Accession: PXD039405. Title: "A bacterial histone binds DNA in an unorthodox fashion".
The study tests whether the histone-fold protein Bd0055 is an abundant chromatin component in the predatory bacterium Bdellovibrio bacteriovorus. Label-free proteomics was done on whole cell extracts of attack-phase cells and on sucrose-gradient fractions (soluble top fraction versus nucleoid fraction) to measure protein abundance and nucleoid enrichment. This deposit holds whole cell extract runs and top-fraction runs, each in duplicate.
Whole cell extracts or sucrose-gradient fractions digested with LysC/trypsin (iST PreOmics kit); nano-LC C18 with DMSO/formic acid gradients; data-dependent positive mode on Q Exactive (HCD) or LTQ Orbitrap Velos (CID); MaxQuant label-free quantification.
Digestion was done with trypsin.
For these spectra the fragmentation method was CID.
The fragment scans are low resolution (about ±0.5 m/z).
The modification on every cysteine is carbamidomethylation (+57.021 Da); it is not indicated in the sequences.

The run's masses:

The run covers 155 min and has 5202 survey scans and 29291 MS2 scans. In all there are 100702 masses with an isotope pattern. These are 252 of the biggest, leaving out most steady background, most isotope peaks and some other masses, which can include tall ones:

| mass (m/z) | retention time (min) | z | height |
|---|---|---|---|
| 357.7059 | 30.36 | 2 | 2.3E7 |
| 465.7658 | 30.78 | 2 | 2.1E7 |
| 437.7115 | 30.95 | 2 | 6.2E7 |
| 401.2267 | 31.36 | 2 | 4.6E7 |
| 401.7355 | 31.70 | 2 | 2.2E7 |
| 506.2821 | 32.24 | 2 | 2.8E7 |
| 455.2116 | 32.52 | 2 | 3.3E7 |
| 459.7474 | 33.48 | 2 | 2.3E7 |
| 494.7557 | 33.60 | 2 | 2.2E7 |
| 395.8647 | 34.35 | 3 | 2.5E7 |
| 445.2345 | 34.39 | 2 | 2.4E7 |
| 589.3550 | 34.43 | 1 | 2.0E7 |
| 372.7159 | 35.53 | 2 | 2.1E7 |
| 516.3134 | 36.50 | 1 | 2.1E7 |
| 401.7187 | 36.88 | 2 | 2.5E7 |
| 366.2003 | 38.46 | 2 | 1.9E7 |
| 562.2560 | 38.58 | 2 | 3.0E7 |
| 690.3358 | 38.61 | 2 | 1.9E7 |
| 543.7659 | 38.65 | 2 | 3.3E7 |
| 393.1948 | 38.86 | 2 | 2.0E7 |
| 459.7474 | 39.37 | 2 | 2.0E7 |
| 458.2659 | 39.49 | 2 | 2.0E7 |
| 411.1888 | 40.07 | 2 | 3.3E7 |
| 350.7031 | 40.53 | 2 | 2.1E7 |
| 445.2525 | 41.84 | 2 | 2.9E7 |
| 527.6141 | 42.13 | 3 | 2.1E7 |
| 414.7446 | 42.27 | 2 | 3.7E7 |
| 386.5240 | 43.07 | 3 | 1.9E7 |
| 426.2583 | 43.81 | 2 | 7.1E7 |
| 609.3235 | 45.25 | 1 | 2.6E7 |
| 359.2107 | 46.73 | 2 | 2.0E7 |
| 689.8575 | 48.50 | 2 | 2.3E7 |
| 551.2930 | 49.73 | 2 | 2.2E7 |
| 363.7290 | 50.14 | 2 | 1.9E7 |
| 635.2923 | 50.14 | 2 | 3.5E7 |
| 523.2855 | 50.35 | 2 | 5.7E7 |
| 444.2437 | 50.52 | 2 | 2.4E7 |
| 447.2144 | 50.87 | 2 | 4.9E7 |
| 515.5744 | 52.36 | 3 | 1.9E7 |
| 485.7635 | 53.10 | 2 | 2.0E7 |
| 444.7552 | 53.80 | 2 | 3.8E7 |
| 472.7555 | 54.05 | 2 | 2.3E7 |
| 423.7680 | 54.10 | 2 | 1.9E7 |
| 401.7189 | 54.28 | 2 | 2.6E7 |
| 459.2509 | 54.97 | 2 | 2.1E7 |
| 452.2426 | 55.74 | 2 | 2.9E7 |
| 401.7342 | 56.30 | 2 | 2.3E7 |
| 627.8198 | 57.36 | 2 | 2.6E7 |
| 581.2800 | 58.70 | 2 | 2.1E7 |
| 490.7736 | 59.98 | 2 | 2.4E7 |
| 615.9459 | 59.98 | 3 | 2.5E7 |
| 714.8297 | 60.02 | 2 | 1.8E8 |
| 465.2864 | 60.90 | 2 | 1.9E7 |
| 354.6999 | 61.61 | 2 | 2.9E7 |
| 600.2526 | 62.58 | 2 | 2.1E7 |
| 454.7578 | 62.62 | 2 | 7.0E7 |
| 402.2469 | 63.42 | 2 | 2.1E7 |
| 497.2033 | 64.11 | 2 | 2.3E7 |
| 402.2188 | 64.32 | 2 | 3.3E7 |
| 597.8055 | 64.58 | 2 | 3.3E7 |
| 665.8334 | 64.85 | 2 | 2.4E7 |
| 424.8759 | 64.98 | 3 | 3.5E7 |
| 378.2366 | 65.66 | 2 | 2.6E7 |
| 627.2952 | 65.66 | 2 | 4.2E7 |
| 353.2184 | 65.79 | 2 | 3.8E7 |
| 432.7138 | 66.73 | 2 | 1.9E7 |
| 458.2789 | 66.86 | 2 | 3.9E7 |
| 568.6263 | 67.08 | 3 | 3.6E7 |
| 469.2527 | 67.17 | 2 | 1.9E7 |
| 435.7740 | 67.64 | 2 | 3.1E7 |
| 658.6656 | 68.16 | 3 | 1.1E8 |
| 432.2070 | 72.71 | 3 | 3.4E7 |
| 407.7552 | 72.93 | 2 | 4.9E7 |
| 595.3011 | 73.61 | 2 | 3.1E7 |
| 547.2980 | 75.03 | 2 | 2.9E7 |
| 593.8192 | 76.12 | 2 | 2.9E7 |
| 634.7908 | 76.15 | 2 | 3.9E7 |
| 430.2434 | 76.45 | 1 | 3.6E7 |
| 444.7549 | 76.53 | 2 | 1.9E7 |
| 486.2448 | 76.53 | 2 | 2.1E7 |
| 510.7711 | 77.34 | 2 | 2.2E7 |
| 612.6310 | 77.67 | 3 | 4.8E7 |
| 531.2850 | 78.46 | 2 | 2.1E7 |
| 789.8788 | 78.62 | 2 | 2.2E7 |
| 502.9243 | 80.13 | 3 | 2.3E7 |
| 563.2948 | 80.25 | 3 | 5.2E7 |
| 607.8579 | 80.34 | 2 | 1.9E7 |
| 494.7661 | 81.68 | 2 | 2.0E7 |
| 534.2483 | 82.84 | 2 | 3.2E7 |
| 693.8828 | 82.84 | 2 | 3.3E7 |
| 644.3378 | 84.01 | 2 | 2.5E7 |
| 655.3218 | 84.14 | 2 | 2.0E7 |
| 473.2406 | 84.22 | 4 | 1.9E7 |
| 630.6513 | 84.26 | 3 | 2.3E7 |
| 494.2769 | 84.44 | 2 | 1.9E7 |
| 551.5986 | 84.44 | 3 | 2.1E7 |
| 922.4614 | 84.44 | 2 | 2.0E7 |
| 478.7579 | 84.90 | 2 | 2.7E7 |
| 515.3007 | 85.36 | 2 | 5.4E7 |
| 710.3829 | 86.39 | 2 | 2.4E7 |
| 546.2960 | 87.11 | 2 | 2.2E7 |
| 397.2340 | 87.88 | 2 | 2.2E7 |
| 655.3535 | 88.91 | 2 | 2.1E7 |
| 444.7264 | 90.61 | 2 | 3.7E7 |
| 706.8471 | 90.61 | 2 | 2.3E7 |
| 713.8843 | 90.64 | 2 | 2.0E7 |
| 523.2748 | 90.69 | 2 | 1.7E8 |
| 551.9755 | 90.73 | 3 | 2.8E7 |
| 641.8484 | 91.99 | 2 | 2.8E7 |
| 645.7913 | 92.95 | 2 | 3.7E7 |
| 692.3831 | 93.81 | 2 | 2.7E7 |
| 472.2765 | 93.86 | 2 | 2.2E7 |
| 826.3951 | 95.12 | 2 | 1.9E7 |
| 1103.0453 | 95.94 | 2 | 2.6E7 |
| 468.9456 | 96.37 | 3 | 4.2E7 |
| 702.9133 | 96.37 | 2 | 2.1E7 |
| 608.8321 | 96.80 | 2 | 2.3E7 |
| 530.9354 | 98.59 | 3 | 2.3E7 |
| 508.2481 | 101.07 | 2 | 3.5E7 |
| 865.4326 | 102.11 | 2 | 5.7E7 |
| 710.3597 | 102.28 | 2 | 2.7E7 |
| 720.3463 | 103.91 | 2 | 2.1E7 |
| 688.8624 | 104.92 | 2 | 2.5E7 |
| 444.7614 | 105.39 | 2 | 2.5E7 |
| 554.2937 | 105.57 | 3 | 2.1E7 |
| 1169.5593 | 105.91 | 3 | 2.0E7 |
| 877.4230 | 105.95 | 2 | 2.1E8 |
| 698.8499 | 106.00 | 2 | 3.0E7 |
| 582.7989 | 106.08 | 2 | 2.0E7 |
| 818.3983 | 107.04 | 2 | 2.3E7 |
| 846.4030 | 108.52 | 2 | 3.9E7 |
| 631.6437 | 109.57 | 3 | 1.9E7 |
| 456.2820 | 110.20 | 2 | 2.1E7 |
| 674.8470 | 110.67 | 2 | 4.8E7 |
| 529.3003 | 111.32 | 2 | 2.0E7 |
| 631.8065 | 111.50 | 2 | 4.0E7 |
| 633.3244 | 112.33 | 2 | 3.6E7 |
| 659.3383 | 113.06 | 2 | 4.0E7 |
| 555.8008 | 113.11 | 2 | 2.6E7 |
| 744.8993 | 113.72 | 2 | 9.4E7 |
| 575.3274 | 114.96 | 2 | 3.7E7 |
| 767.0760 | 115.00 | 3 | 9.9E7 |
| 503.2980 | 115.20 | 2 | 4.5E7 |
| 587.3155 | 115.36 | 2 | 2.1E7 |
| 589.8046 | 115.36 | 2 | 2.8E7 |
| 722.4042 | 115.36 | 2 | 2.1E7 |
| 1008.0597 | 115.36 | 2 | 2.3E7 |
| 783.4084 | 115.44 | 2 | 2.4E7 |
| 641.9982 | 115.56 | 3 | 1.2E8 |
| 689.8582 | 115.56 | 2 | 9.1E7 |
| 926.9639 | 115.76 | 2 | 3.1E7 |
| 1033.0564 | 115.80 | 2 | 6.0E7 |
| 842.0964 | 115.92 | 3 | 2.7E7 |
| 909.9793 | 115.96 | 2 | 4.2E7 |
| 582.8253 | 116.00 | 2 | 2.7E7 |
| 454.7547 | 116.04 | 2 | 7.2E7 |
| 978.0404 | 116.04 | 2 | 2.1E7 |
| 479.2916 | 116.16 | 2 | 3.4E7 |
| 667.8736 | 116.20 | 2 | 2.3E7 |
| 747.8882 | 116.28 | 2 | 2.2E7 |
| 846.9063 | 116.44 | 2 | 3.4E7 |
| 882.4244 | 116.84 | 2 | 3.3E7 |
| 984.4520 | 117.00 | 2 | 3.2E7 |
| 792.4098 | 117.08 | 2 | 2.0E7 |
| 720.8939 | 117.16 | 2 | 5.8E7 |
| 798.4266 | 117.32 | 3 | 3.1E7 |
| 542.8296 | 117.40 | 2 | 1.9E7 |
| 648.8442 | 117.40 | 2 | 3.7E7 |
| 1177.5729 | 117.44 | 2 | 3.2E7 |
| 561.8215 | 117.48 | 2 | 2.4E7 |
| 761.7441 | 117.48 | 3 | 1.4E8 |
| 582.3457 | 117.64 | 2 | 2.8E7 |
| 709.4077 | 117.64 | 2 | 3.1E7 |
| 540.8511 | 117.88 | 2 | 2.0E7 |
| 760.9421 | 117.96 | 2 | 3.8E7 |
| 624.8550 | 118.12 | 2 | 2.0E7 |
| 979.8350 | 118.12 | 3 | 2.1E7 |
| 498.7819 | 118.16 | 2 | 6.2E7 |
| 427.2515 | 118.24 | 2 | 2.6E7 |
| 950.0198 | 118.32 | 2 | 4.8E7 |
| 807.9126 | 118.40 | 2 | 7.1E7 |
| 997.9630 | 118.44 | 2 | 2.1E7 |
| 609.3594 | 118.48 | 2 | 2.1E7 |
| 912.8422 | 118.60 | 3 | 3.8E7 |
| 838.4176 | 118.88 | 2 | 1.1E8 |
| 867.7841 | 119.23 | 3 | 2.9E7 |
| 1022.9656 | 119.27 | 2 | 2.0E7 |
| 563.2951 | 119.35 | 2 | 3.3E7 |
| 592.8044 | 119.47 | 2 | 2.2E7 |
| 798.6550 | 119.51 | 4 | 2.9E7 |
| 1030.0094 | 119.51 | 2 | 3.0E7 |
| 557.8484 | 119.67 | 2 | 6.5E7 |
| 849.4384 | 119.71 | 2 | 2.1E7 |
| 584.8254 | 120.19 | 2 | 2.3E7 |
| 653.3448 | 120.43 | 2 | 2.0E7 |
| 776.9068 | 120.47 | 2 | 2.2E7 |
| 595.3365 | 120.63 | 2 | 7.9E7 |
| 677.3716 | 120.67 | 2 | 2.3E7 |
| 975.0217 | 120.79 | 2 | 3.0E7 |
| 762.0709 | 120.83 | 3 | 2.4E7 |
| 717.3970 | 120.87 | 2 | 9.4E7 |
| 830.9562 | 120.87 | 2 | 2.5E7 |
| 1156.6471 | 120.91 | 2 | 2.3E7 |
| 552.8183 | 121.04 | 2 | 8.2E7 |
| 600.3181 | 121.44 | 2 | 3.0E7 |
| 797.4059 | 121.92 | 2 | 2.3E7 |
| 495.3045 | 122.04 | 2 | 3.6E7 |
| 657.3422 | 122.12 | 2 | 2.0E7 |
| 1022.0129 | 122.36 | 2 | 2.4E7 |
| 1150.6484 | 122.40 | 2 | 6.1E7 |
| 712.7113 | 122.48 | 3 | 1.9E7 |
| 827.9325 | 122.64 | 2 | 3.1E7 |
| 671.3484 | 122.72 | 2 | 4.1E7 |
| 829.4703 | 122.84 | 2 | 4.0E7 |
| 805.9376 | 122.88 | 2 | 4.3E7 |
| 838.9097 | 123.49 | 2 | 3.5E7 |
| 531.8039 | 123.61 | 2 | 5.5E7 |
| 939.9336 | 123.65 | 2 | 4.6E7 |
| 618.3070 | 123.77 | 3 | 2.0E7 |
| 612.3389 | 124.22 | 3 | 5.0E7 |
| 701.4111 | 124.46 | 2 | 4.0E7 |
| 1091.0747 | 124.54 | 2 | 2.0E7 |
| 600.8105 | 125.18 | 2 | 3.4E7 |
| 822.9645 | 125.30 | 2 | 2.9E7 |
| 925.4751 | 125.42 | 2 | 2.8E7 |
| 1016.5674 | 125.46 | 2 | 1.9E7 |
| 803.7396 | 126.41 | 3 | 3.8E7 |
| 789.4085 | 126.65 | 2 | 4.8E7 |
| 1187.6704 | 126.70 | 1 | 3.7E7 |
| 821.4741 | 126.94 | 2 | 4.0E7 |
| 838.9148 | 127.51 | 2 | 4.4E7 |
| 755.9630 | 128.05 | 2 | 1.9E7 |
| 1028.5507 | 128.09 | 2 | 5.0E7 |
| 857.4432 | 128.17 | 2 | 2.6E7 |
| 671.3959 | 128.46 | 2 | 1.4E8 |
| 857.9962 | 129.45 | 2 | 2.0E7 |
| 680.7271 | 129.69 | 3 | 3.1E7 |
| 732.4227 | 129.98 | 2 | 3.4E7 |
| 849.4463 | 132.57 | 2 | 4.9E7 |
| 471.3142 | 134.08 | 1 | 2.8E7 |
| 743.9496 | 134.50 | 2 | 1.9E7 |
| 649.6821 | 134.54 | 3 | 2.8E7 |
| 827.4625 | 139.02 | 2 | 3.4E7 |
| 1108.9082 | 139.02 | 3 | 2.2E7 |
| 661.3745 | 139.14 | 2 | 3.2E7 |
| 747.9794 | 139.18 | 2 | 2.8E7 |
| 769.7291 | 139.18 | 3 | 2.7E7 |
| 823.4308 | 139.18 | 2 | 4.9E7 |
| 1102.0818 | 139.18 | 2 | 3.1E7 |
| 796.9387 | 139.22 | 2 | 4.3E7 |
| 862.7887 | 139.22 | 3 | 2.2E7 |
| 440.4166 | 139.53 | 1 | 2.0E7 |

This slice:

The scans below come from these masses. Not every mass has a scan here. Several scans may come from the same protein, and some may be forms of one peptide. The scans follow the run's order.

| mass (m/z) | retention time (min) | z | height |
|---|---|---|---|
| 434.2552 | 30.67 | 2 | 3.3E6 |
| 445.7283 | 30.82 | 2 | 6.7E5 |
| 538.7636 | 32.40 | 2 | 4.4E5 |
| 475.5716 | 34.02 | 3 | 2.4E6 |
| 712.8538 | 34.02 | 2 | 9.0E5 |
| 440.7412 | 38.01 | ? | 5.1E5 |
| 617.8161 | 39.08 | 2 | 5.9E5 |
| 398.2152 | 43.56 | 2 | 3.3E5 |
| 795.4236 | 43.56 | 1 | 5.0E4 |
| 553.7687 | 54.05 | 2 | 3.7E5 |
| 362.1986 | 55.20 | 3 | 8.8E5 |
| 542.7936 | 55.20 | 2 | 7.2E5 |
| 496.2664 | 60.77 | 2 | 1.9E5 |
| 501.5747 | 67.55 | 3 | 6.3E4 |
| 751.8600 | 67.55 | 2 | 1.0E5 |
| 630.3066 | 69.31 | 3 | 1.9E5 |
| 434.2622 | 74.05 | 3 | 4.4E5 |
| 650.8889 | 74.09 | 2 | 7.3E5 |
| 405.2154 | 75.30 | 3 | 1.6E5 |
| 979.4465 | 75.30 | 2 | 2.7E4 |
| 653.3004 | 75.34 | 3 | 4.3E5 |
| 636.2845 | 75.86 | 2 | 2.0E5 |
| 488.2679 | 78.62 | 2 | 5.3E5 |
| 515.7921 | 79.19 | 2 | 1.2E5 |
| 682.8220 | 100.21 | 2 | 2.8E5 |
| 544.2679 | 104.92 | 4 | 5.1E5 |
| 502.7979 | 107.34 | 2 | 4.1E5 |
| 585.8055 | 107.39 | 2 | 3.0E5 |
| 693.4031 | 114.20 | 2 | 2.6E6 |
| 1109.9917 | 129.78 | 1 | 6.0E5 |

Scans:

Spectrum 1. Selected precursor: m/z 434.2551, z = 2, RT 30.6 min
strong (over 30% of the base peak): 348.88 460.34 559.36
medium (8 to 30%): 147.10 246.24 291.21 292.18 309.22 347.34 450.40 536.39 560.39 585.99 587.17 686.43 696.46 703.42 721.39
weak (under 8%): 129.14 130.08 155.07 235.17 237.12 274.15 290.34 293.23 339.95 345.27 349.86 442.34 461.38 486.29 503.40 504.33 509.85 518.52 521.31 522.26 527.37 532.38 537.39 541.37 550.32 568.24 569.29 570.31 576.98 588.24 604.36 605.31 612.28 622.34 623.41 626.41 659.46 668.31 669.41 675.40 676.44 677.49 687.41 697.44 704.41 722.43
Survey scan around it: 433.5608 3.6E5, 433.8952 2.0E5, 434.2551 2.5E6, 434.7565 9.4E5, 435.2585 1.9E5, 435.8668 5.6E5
Ion assignments: y1 = 147.10, y2 = 246.24, y3 = 347.34, y4 = 460.34, y5 = 559.36, y6 = 696.46, y6^2+ = 348.88, b3 = 309.22, b5 = 521.31, b6 = 622.34, b7 = 721.39, y1-H2O = 129.14, y1-NH3 = 130.08, y4-H2O = 442.34, y5-H2O = 541.37, b2-NH3 = 155.07, b3-H2O = 291.21, b3-NH3 = 292.18, b5-H2O = 503.40, b5-NH3 = 504.33, b6-H2O = 604.36, b6-NH3 = 605.31, b7-H2O = 703.42, y4 M+1 = 461.38, b5 M+1 = 522.26, y5 M+1 = 560.39, b6 M+1 = 623.41, y6 M+1 = 697.44, b7 M+1 = 722.43
Best match: GNHVLTVK
Certainty: 99%
Close rivals: none found

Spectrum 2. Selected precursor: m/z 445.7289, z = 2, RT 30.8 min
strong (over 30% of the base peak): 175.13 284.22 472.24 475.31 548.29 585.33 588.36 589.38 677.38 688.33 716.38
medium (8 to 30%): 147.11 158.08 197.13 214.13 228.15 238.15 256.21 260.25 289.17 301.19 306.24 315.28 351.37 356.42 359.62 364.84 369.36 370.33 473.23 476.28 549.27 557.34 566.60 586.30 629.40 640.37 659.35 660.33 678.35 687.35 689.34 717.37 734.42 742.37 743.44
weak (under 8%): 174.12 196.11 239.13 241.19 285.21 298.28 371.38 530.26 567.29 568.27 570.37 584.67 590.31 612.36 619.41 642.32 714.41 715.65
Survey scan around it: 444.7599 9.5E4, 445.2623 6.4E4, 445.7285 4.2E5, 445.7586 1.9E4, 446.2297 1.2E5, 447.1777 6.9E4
Ion assignments: y1 = 175.13, y2 = 306.24, y4 = 548.29, y5 = 677.38, b2 = 214.13, b4 = 472.24, b5 = 585.33, b6 = 716.38, y1-NH3 = 158.08, y2-NH3 = 289.17, y4-H2O = 530.26, y5-H2O = 659.35, b2-H2O = 196.11, b2-NH3 = 197.13, b5-H2O = 567.29, a3 = 315.28, a5 = 557.34, b4 M+1 = 473.23, y4 M+1 = 549.27, b5 M+1 = 586.30, y5 M+1 = 678.35, b6 M+1 = 717.37
Best match: GREELMR
Certainty: 98%
Close rivals: none found

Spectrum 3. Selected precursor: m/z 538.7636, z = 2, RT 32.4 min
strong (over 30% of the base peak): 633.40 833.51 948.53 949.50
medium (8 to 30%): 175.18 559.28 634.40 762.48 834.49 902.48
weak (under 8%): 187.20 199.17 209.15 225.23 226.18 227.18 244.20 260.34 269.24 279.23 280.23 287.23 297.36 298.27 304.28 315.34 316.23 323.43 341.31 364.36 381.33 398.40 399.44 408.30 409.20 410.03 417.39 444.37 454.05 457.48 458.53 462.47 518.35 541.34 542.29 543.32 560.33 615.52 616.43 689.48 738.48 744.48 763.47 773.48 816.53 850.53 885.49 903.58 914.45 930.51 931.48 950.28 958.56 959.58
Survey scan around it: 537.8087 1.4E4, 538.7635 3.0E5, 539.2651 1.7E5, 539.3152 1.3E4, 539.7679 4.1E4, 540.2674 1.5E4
Ion assignments: y1 = 175.18, y2 = 304.28, y4 = 518.35, y5 = 633.40, y6 = 762.48, y7 = 833.51, y8 = 948.53, b2 = 244.20, b3 = 315.34, b5 = 559.28, b7 = 773.48, b8 = 902.48, y6-H2O = 744.48, y8-H2O = 930.51, b2-H2O = 226.18, b3-H2O = 297.36, b3-NH3 = 298.27, b5-H2O = 541.34, b8-NH3 = 885.49, b5 M+1 = 560.33, y5 M+1 = 634.40, y6 M+1 = 763.47, y7 M+1 = 834.49, b8 M+1 = 903.58, y8 M+1 = 949.50
Best match: KDAEDTLER
Certainty: 99%
Close rivals: none found

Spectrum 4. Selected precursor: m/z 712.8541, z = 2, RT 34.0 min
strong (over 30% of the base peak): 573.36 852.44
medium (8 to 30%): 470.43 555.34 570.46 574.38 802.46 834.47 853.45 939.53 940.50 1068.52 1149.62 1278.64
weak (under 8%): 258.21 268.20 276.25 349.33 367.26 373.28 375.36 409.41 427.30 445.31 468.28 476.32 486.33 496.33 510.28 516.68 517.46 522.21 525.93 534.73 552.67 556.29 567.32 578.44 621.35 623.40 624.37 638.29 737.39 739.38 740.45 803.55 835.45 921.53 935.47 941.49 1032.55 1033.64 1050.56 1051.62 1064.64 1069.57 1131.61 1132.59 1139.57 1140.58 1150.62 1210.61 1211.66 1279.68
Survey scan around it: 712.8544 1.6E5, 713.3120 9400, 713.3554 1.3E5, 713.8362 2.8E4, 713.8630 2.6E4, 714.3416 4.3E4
Ion assignments: y2 = 276.25, y3 = 375.36, y4 = 476.32, y5 = 573.36, y7 = 802.46, y8 = 939.53, y8^2+ = 470.43, y9 = 1068.52, y10 = 1139.57, y10^2+ = 570.46, y11 = 1210.61, b5 = 486.33, b6 = 623.40, b7 = 737.39, b8 = 852.44, b11 = 1149.62, b12 = 1278.64, y5-H2O = 555.34, b3-H2O = 268.20, b5-H2O = 468.28, b8-H2O = 834.47, b10-H2O = 1032.55, b11-H2O = 1131.61, y5 M+1 = 574.38, b6 M+1 = 624.37, y7 M+1 = 803.55, b8 M+1 = 853.45, y8 M+1 = 940.50, y9 M+1 = 1069.57, y10 M+1 = 1140.58, b11 M+1 = 1150.62, y11 M+1 = 1211.66, b12 M+1 = 1279.68
Best match: ITAAEHNDPTVEK
Certainty: 99%
Close rivals: none found

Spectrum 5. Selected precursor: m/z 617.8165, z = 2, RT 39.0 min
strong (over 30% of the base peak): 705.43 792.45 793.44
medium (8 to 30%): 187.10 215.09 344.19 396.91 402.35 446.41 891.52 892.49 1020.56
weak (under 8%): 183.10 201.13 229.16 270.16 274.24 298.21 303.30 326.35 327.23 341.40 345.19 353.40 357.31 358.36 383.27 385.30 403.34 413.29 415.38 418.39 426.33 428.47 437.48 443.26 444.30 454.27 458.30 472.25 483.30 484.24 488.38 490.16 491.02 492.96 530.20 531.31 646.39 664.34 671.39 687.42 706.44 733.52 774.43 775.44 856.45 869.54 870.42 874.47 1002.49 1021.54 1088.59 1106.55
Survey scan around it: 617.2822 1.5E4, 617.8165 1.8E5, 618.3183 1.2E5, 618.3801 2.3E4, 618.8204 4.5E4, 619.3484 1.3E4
Ion assignments: y2 = 303.30, y3 = 402.35, y4 = 531.31, y6 = 705.43, y6^2+ = 353.40, y7 = 792.45, y7^2+ = 396.91, y8 = 891.52, y8^2+ = 446.41, y9 = 1020.56, b2 = 215.09, b3 = 344.19, b4 = 443.26, b5 = 530.20, b10 = 1088.59, y6-H2O = 687.42, y7-H2O = 774.43, a2 = 187.10, y3 M+1 = 403.34, b4 M+1 = 444.30, y6 M+1 = 706.44, y7 M+1 = 793.44, y8 M+1 = 892.49, y9 M+1 = 1021.54
Best match: DVEVSSSEVRK
Certainty: 99%
Close rivals: none found

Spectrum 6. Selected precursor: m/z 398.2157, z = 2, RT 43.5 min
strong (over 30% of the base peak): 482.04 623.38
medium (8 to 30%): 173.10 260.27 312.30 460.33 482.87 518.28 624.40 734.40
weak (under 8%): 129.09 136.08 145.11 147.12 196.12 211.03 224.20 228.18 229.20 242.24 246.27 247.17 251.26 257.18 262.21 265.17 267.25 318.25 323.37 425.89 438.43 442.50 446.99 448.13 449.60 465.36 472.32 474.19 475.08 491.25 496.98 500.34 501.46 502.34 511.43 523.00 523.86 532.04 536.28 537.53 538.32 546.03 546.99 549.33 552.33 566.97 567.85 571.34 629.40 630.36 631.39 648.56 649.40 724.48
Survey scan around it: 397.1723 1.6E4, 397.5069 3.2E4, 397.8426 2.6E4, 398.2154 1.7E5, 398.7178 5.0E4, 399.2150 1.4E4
Ion assignments: y1 = 147.12, y2 = 260.27, y4 = 460.33, y5 = 623.38, y5^2+ = 312.30, y6 = 724.48, b2 = 173.10, b5 = 536.28, b3-H2O = 318.25, b5-H2O = 518.28, b6-H2O = 631.39, a2 = 145.11, immonium Y = 136.08, y5 M+1 = 624.40
Best match: ATYAELK
Certainty: 99%
Close rivals: none found

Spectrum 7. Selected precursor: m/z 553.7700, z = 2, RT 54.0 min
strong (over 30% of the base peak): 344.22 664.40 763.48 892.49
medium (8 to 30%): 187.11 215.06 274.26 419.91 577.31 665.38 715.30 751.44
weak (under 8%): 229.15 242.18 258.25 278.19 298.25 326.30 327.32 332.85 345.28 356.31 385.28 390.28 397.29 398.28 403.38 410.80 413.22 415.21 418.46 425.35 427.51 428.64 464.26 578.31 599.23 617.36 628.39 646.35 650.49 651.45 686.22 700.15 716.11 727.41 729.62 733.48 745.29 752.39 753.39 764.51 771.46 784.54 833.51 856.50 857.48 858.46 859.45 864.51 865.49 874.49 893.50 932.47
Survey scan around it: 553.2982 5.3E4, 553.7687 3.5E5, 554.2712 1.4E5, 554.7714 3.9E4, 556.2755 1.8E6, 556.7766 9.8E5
Relative to scan 5, the neutral mass is about 128.09 Da lighter. Recurring here: that scan's b2 and b3. Moved by the same mass: that scan's y3 to 274.26 (y2 here), y4 to 403.38 (y3 here), y6 to 577.31 (y5 here), y7 to 664.40 (y6 here), y8 to 763.48 (y7 here).
Ion assignments: y2 = 274.26, y3 = 403.38, y5 = 577.31, y6 = 664.40, y7 = 763.48, y8 = 892.49, b2 = 215.06, b3 = 344.22, b6 = 617.36, b8 = 833.51, b9 = 932.47, y3-H2O = 385.28, y6-H2O = 646.35, y8-H2O = 874.49, b3-H2O = 326.30, b4-H2O = 425.35, a2 = 187.11, a4 = 415.21, y5 M+1 = 578.31, y6 M+1 = 665.38, y7 M+1 = 764.51, y8 M+1 = 893.50
Best match: DVEVSSSEVR
Certainty: 99%
Close rivals: none found

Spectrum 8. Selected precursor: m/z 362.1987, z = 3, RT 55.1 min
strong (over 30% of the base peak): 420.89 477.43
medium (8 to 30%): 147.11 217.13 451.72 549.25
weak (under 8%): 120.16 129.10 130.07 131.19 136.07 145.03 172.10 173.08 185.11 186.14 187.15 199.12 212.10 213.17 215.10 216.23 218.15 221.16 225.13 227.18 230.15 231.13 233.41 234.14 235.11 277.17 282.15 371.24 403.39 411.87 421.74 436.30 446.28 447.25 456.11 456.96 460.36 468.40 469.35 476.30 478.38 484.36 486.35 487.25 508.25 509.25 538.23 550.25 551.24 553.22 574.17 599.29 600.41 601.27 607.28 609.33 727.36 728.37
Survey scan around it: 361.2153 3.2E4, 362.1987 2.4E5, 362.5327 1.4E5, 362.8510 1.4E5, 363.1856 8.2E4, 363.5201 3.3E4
Ion assignments: y1 = 147.11, y2 = 234.14, y3 = 371.24, y5 = 599.29, y6 = 727.36, y7^2+ = 420.89, y8^2+ = 477.43, b5 = 601.27, y1-H2O = 129.10, a2 or y2-NH3 = 217.13, y5 M+1 = 600.41, y6 M+1 = 728.37
Best match: MLIQDIHSK
Certainty: 99%
Close rivals: none found

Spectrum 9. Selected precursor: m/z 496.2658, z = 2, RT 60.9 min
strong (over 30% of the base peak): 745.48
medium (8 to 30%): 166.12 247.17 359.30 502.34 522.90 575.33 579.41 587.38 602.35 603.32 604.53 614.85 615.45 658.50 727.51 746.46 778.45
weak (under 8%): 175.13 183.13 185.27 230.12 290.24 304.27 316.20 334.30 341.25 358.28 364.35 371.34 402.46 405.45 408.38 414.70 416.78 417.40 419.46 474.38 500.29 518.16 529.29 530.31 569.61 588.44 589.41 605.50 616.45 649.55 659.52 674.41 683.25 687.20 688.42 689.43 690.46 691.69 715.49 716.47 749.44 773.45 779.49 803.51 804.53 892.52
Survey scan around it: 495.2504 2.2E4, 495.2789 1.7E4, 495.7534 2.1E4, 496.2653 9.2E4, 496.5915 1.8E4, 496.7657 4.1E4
Ion assignments: y1 = 175.13, y2 = 304.27, y3 = 417.40, y4 = 474.38, y5 = 587.38, y6 = 658.50, y7 = 745.48, y8 = 892.52, b2 = 247.17, b3 = 334.30, b6 = 575.33, y7-H2O = 727.51, b3-H2O = 316.20, b5-H2O = 500.29, y5 M+1 = 588.44, y6 M+1 = 659.52, y7 M+1 = 746.46
Best match: VM[Oxidation]SALGLER
Certainty: 99%
Close rivals: none found

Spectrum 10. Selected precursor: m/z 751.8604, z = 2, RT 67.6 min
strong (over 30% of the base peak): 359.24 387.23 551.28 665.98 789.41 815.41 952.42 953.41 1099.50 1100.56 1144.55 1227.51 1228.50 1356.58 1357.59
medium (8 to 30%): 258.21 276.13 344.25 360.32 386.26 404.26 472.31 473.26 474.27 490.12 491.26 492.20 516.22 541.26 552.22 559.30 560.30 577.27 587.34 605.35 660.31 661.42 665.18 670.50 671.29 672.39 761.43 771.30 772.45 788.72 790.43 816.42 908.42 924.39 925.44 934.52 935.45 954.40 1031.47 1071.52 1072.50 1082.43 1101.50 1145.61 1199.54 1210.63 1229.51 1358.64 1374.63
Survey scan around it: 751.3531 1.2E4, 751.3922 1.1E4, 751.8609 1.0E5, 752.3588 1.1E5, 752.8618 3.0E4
Ion assignments: y2 = 276.13, y3 = 404.26, y4 = 551.28, y6 = 815.41, y8 = 1031.47, y8^2+ = 516.22, y9 = 1144.55, b3 = 359.24, b4 = 472.31, b5 = 559.30, b7 = 789.41, b8 = 952.42, b9 = 1099.50, b10 = 1227.51, b11 = 1356.58, y3-NH3 = 387.23, b5-H2O = 541.26, b6-NH3 = 671.29, b7-H2O = 771.30, b8-H2O = 934.52, b9-NH3 = 1082.43, b10-NH3 = 1210.63, a6 = 660.31, a9 = 1071.52, a10 = 1199.54, b3 M+1 = 360.32, y4 M+1 = 552.22, b5 M+1 = 560.30, b7-H2O M+1 = 772.45, b7 M+1 = 790.43, y6 M+1 = 816.42, b8 M+1 = 953.41, b9 M+1 = 1100.56, y9 M+1 = 1145.61, b10 M+1 = 1228.50, b11 M+1 = 1357.59
Best match: RSDLSETYFQEK
Certainty: 99%
Close rivals: none found

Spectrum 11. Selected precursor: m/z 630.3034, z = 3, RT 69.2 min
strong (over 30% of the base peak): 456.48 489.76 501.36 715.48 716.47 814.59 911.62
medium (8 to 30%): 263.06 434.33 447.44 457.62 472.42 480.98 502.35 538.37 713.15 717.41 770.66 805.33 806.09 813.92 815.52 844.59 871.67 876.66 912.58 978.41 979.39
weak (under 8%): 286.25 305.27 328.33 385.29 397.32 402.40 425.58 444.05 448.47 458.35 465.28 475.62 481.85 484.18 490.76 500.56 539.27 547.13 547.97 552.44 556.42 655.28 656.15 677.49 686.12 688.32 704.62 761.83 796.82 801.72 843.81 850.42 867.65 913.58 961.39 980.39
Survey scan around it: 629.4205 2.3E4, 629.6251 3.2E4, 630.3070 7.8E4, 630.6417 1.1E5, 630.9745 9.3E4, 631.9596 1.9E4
Ion assignments: y3 = 305.27, y5 = 501.36, y7 = 715.48, y8 = 814.59, y9 = 911.62, y9^2+ = 456.48, y13^2+ = 713.15, y14^2+ = 770.66, y15^2+ = 813.92, y16^2+ = 871.67, b2 = 263.06, b4 = 465.28, b7 = 850.42, b8 = 978.41, b8^2+ = 489.76, b9^2+ = 538.37, y9-H2O^2+ = 447.44, b8-NH3 = 961.39, y5 M+1 = 502.35, y7 M+1 = 716.47, y8 M+1 = 815.52, y9 M+1 = 912.58, b8 M+1 = 979.39
Best match: M[Oxidation]DSDDRNQPVTLPVSAK
Certainty: 90%
Close rivals: none found

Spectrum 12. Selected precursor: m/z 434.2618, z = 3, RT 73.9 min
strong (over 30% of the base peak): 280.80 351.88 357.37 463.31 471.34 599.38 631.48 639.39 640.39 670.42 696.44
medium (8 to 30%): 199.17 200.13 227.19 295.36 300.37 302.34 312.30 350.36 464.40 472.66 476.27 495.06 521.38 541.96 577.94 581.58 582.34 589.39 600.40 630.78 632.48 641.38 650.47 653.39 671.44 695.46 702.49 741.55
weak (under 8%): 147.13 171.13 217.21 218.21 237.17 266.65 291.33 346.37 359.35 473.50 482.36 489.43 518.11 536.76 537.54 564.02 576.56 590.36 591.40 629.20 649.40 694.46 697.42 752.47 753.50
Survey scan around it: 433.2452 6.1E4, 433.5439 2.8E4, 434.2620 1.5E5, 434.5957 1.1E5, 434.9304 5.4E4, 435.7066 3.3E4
Ion assignments: y1 = 147.13, y3 = 357.37, y4 = 471.34, y5 = 599.38, y5^2+ = 300.37, y6 = 670.42, y7 = 741.55, y9^2+ = 476.27, b2 = 237.17, b3 = 350.36, b4 = 463.31, b5^2+ = 280.80, b6 = 631.48, b7 = 702.49, b7^2+ = 351.88, b9^2+ = 472.66, b10^2+ = 521.38, b11^2+ = 577.94, y5-NH3 = 582.34, y6-NH3 = 653.39, b4 M+1 = 464.40, y5 M+1 = 600.40, b6 M+1 = 632.48, y6 M+1 = 671.44
Best match: VHIIPAAQNPLK
Certainty: 99%
Close rivals: none found

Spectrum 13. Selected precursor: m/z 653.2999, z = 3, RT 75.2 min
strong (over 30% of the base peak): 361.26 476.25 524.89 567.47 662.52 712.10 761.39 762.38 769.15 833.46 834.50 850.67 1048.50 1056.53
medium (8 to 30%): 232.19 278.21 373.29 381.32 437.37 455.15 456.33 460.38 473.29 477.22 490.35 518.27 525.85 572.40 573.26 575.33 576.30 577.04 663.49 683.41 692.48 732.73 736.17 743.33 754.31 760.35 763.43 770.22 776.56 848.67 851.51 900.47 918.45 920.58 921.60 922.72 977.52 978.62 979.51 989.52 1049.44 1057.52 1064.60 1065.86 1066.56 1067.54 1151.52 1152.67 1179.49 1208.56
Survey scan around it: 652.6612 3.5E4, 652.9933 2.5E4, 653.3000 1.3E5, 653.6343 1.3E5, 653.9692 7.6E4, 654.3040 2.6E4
Ion assignments: y2 = 232.19, y3 = 361.26, y4 = 476.25, y5 = 575.33, y7 = 761.39, y7^2+ = 381.32, y12^2+ = 662.52, y13^2+ = 712.10, y14^2+ = 769.15, y15^2+ = 850.67, y15^3+ = 567.47, b12^2+ = 692.48, y7-H2O = 743.33, b4-H2O = 518.27, b6-H2O = 754.31, b8-H2O = 979.51, b8-H2O^2+ = 490.35, b12-H2O^2+ = 683.41, y4 M+1 = 477.22, y7 M+1 = 762.38
Best match: EEYNVHPQSIEGVDEGR
Certainty: 99%
Close rivals: none found

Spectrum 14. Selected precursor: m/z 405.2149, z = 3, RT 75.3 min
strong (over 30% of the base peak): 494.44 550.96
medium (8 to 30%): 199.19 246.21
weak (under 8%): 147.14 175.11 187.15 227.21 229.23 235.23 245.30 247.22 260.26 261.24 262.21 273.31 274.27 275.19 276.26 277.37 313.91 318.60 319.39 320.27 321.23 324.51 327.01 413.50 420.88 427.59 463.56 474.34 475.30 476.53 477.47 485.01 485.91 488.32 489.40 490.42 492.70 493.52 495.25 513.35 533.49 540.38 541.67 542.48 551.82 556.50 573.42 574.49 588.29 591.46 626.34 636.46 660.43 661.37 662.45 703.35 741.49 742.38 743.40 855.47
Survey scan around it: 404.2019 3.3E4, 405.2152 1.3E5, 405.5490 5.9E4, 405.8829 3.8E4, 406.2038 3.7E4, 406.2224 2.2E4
Ion assignments: y1 = 175.11, y2 = 246.21, y4 = 475.30, y6 = 703.35, y7^2+ = 420.88, y8^2+ = 494.44, y9^2+ = 550.96, b2 = 227.21, b5^2+ = 313.91, b8^2+ = 485.01, a2 = 199.19
Best match: ILFHDLNDAR
Certainty: 99%
Close rivals: none found

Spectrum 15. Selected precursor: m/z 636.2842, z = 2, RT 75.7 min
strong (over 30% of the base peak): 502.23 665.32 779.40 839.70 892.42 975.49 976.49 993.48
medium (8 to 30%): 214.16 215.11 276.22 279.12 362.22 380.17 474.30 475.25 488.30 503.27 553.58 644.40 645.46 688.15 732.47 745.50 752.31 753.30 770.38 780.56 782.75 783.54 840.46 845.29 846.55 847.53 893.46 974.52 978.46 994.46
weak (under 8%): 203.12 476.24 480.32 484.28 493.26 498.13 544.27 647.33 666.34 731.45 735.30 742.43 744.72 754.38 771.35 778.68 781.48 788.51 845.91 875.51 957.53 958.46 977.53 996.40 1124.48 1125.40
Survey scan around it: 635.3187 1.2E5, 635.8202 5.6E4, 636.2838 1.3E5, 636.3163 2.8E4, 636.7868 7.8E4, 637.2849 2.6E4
Ion assignments: y2 = 276.22, y4 = 502.23, y5 = 665.32, y6 = 779.40, y7 = 892.42, y8 = 993.48, y9 = 1124.48, b2 = 279.12, b3 = 380.17, b4 = 493.26, b6 = 770.38, b8 = 996.40, b9 = 1125.40, y4-H2O = 484.28, y5-H2O = 647.33, y7-NH3 = 875.51, y8-H2O^2+ = 488.30, b3-H2O = 362.22, b4-H2O = 475.25, b6-H2O = 752.31, b6-NH3 = 753.30, b8-H2O = 978.46, a6 = 742.43, y4 M+1 = 503.27, y5 M+1 = 666.34, b6-NH3 M+1 = 754.38, b6 M+1 = 771.35, y6 M+1 = 780.56, y7 M+1 = 893.46, y8 M+1 = 994.46
Best match: M[Oxidation]MTLNYPEEK
Certainty: 85%
Close rivals: MM[Oxidation]TLNYPEEK, 10%
The fragments leave the site open.

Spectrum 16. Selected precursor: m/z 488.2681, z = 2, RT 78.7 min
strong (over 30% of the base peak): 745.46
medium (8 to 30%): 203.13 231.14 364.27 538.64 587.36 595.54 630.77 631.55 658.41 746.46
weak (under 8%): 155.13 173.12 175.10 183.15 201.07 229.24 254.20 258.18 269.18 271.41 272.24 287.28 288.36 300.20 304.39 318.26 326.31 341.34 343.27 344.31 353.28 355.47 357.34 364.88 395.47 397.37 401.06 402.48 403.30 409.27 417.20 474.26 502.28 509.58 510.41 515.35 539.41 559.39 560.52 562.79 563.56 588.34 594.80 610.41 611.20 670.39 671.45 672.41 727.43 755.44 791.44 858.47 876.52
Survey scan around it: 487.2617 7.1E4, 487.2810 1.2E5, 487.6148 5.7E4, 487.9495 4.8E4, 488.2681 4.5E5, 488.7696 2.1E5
Against scan 9, the neutral mass is about 16.00 Da lighter. Recurring here: scan 9's y1, y5, y6 and y7. Moved by the same mass: that scan's b2 to 231.14, b3 to 318.26, b6 to 559.39, y8 to 876.52.
Ion assignments: y1 = 175.10, y5 = 587.36, y6 = 658.41, y7 = 745.46, y8 = 876.52, b2 = 231.14, b3 = 318.26, b5 = 502.28, b6 = 559.39, b7 = 672.41, y7-H2O = 727.43, y7-H2O^2+ = 364.27, y8-H2O = 858.47, b3-H2O = 300.20, a2 = 203.13, y5 M+1 = 588.34, y7 M+1 = 746.46
Best match: VMSALGLER
Certainty: 99%
Close rivals: none found

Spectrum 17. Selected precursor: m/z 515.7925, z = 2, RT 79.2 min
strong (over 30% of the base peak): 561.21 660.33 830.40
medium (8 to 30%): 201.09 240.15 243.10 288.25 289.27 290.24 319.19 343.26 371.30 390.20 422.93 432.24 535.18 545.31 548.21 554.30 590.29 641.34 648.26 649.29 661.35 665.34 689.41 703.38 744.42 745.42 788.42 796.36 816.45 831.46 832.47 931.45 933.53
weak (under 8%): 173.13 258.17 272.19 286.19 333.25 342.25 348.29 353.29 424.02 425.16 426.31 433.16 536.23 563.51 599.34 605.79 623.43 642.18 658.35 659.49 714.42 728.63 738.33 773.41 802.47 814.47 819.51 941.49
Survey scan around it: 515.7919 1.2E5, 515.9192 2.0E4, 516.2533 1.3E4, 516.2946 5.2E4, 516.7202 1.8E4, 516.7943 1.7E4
Ion assignments: y3 = 319.19, y4 = 432.24, y5 = 561.21, y6 = 660.33, y7 = 773.41, y8 = 830.40, y9 = 931.45, b2 = 201.09, b3 = 258.17, b4 = 371.30, b6 = 599.34, b3-H2O = 240.15, b4-H2O = 353.29, a2 = 173.13, a4 = 343.26, y4 M+1 = 433.16, y6 M+1 = 661.35, y8 M+1 = 831.46
Best match: VTGIVELN[Deamidated]GK
Certainty: 95%
Close rivals: none found

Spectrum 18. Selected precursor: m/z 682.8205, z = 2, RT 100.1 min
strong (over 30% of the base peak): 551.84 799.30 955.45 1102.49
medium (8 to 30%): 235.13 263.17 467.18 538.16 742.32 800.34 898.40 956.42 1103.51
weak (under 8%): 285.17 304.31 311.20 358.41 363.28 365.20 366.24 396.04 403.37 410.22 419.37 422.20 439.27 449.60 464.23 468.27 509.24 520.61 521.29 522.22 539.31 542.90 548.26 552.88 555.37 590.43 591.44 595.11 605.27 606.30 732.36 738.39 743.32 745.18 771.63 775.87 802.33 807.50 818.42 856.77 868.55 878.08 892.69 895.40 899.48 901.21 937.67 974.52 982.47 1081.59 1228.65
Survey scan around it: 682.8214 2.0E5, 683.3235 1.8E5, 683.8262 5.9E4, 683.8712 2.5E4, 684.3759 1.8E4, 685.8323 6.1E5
Ion assignments: y3 = 363.28, y4 = 464.23, y6 = 742.32, y7 = 799.30, y8 = 898.40, y9 = 955.45, y10 = 1102.49, y10^2+ = 551.84, b2 = 263.17, b3 = 410.22, b4 = 467.18, b7 = 738.39, b10 = 1103.51, b5-H2O = 548.26, b6-H2O = 605.27, a2 = 235.13, a4 = 439.27, a5 = 538.16, b4 M+1 = 468.27, y6 M+1 = 743.32, y7 M+1 = 800.34, y8 M+1 = 899.48, y9 M+1 = 956.42
Best match: VYFGVGDYTTDK
Certainty: 99%
Close rivals: none found

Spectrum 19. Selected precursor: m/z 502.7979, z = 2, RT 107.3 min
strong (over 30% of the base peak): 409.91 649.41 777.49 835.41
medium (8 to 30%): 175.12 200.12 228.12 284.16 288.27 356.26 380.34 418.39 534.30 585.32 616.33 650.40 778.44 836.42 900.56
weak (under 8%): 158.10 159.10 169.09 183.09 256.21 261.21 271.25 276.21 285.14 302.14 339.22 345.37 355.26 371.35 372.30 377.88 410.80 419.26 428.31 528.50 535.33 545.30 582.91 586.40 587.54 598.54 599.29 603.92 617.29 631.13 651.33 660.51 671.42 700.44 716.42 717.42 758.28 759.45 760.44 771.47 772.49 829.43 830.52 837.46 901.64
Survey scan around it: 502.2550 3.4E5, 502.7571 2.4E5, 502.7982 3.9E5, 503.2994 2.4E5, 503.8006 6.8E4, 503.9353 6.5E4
Ion assignments: y1 = 175.12, y2 = 288.27, y5 = 649.41, y6 = 777.49, b2 = 228.12, b3 = 356.26, b5 = 616.33, b6 = 717.42, b7 = 830.52, y2-NH3 = 271.25, y3-NH3 = 372.30, y6-NH3 = 760.44, y6-H2O^2+ = 380.34, b3-NH3 = 339.22, b5-NH3 = 599.29, b6-NH3 = 700.44, a2 = 200.12, b5 M+1 = 617.29, y5 M+1 = 650.40, y6 M+1 = 778.44
Best match: NIQFITLR
Certainty: 95%
Close rivals: none found

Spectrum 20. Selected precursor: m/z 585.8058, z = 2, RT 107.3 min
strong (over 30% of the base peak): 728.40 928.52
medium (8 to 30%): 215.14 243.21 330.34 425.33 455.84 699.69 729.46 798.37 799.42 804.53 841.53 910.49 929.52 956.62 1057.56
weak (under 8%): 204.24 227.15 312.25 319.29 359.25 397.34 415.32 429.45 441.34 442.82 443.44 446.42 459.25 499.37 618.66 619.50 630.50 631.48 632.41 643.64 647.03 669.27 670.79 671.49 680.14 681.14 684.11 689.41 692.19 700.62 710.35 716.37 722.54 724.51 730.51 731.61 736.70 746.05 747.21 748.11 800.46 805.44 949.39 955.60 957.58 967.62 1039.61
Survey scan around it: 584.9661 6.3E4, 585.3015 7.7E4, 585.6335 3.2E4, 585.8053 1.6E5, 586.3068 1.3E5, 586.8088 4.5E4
Ion assignments: y2 = 204.24, y3 = 319.29, y6 = 728.40, y7 = 841.53, y8 = 928.52, y9 = 1057.56, b2 = 243.21, b3 = 330.34, b4 = 443.44, b6 = 689.41, b8 = 967.62, y6-H2O = 710.35, y8-H2O = 910.49, y8-H2O^2+ = 455.84, y9-H2O = 1039.61, b3-H2O = 312.25, b4-H2O = 425.33, b6-H2O = 671.49, a2 = 215.14, a4 = 415.32, y6 M+1 = 729.46, y8 M+1 = 929.52
Best match: IESLFVYDGK
Certainty: 99%
Close rivals: none found

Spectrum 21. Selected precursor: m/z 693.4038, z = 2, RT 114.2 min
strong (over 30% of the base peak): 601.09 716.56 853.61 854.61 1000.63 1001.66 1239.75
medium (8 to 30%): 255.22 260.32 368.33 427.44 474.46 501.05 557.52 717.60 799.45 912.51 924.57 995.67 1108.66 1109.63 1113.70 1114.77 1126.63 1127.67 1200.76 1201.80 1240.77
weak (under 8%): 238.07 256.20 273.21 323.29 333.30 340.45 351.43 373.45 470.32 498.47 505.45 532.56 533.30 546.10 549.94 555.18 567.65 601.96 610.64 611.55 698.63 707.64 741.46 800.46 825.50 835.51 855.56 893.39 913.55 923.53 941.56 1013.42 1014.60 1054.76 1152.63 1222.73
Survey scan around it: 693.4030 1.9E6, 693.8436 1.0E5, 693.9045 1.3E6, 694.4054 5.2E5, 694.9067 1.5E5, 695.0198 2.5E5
Ion assignments: -
Best match: unidentified

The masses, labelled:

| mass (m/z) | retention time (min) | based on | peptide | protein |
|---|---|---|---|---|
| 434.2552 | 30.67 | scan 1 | GNHVLTVK | nuoI |
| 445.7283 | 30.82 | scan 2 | GREELMR | wbpG |
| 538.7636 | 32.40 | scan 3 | KDAEDTLER | wbpG |
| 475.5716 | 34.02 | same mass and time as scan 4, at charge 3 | ITAAEHNDPTVEK | nuoI |
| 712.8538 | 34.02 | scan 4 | ITAAEHNDPTVEK | nuoI |
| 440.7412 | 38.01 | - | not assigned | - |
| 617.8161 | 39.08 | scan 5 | DVEVSSSEVRK | rsfS |
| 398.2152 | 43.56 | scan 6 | ATYAELK | Uncharacterized protein (Q6MNA5) |
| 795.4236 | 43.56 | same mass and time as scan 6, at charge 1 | ATYAELK | Uncharacterized protein (Q6MNA5) |
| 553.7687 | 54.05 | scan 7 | DVEVSSSEVR | rsfS |
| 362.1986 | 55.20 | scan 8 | MLIQDIHSK | wbpG |
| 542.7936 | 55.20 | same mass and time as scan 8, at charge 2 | MLIQDIHSK | wbpG |
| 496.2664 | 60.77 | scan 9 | VM[Oxidation]SALGLER | wbpG |
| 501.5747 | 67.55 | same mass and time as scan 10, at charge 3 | RSDLSETYFQEK | Uncharacterized protein (Q6MNA5) |
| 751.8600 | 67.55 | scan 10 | RSDLSETYFQEK | Uncharacterized protein (Q6MNA5) |
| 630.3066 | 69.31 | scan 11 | M[Oxidation]DSDDRNQPVTLPVSAK | Uncharacterized protein (Q6MNA5) |
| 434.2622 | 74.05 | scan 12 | VHIIPAAQNPLK | rsfS |
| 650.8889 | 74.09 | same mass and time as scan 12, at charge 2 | VHIIPAAQNPLK | rsfS |
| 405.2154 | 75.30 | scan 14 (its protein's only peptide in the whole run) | ILFHDLNDAR | Putative tonB dependent receptor domain protein (Q6MPR1) (rests on one peptide) |
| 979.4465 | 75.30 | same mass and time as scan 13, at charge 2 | EEYNVHPQSIEGVDEGR | rsfS |
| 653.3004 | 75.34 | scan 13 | EEYNVHPQSIEGVDEGR | rsfS |
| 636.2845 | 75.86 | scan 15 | M[Oxidation]MTLNYPEEK (site uncertain) | nuoI |
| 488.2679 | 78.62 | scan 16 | VMSALGLER | wbpG |
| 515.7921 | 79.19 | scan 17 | VTGIVELN[Deamidated]GK | Uncharacterized protein (Q6MNA5) |
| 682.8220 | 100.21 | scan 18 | VYFGVGDYTTDK | Uncharacterized protein (Q6MNA5) |
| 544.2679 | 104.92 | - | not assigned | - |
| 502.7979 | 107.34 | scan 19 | NIQFITLR | rsfS |
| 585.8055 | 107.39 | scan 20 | IESLFVYDGK | Uncharacterized protein (Q6MNA5) |
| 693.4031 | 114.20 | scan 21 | not assigned | - |
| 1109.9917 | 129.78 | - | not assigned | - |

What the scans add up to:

- Scans 1, 4 and 15: 3 peptides of NADH-quinone oxidoreductase subunit I (nuoI, Q6MIR9). These scans cover residues 39-48, 57-64 and 88-100 of its 174 residues.
- Scans 2, 3, 8, 9 and 16: 4 peptides of LPS biosynthesis protein WbpG (wbpG, Q6MME4). These scans cover residues 63-69, 214-222, 263-271 and 382-390 of its 394 residues.
- Scans 5, 7, 12, 13 and 19: 5 peptides of Multifunctional fusion protein (rsfS, Q6MGS6). These scans cover residues 33-44, 168-186 and 280-296 of its 342 residues.
- Scans 6, 10, 11, 17, 18 and 20: 6 peptides of Uncharacterized protein (Bd1355, Q6MNA5). These scans cover residues 141-157, 443-454, 683-711 and 729-738 of its 777 residues.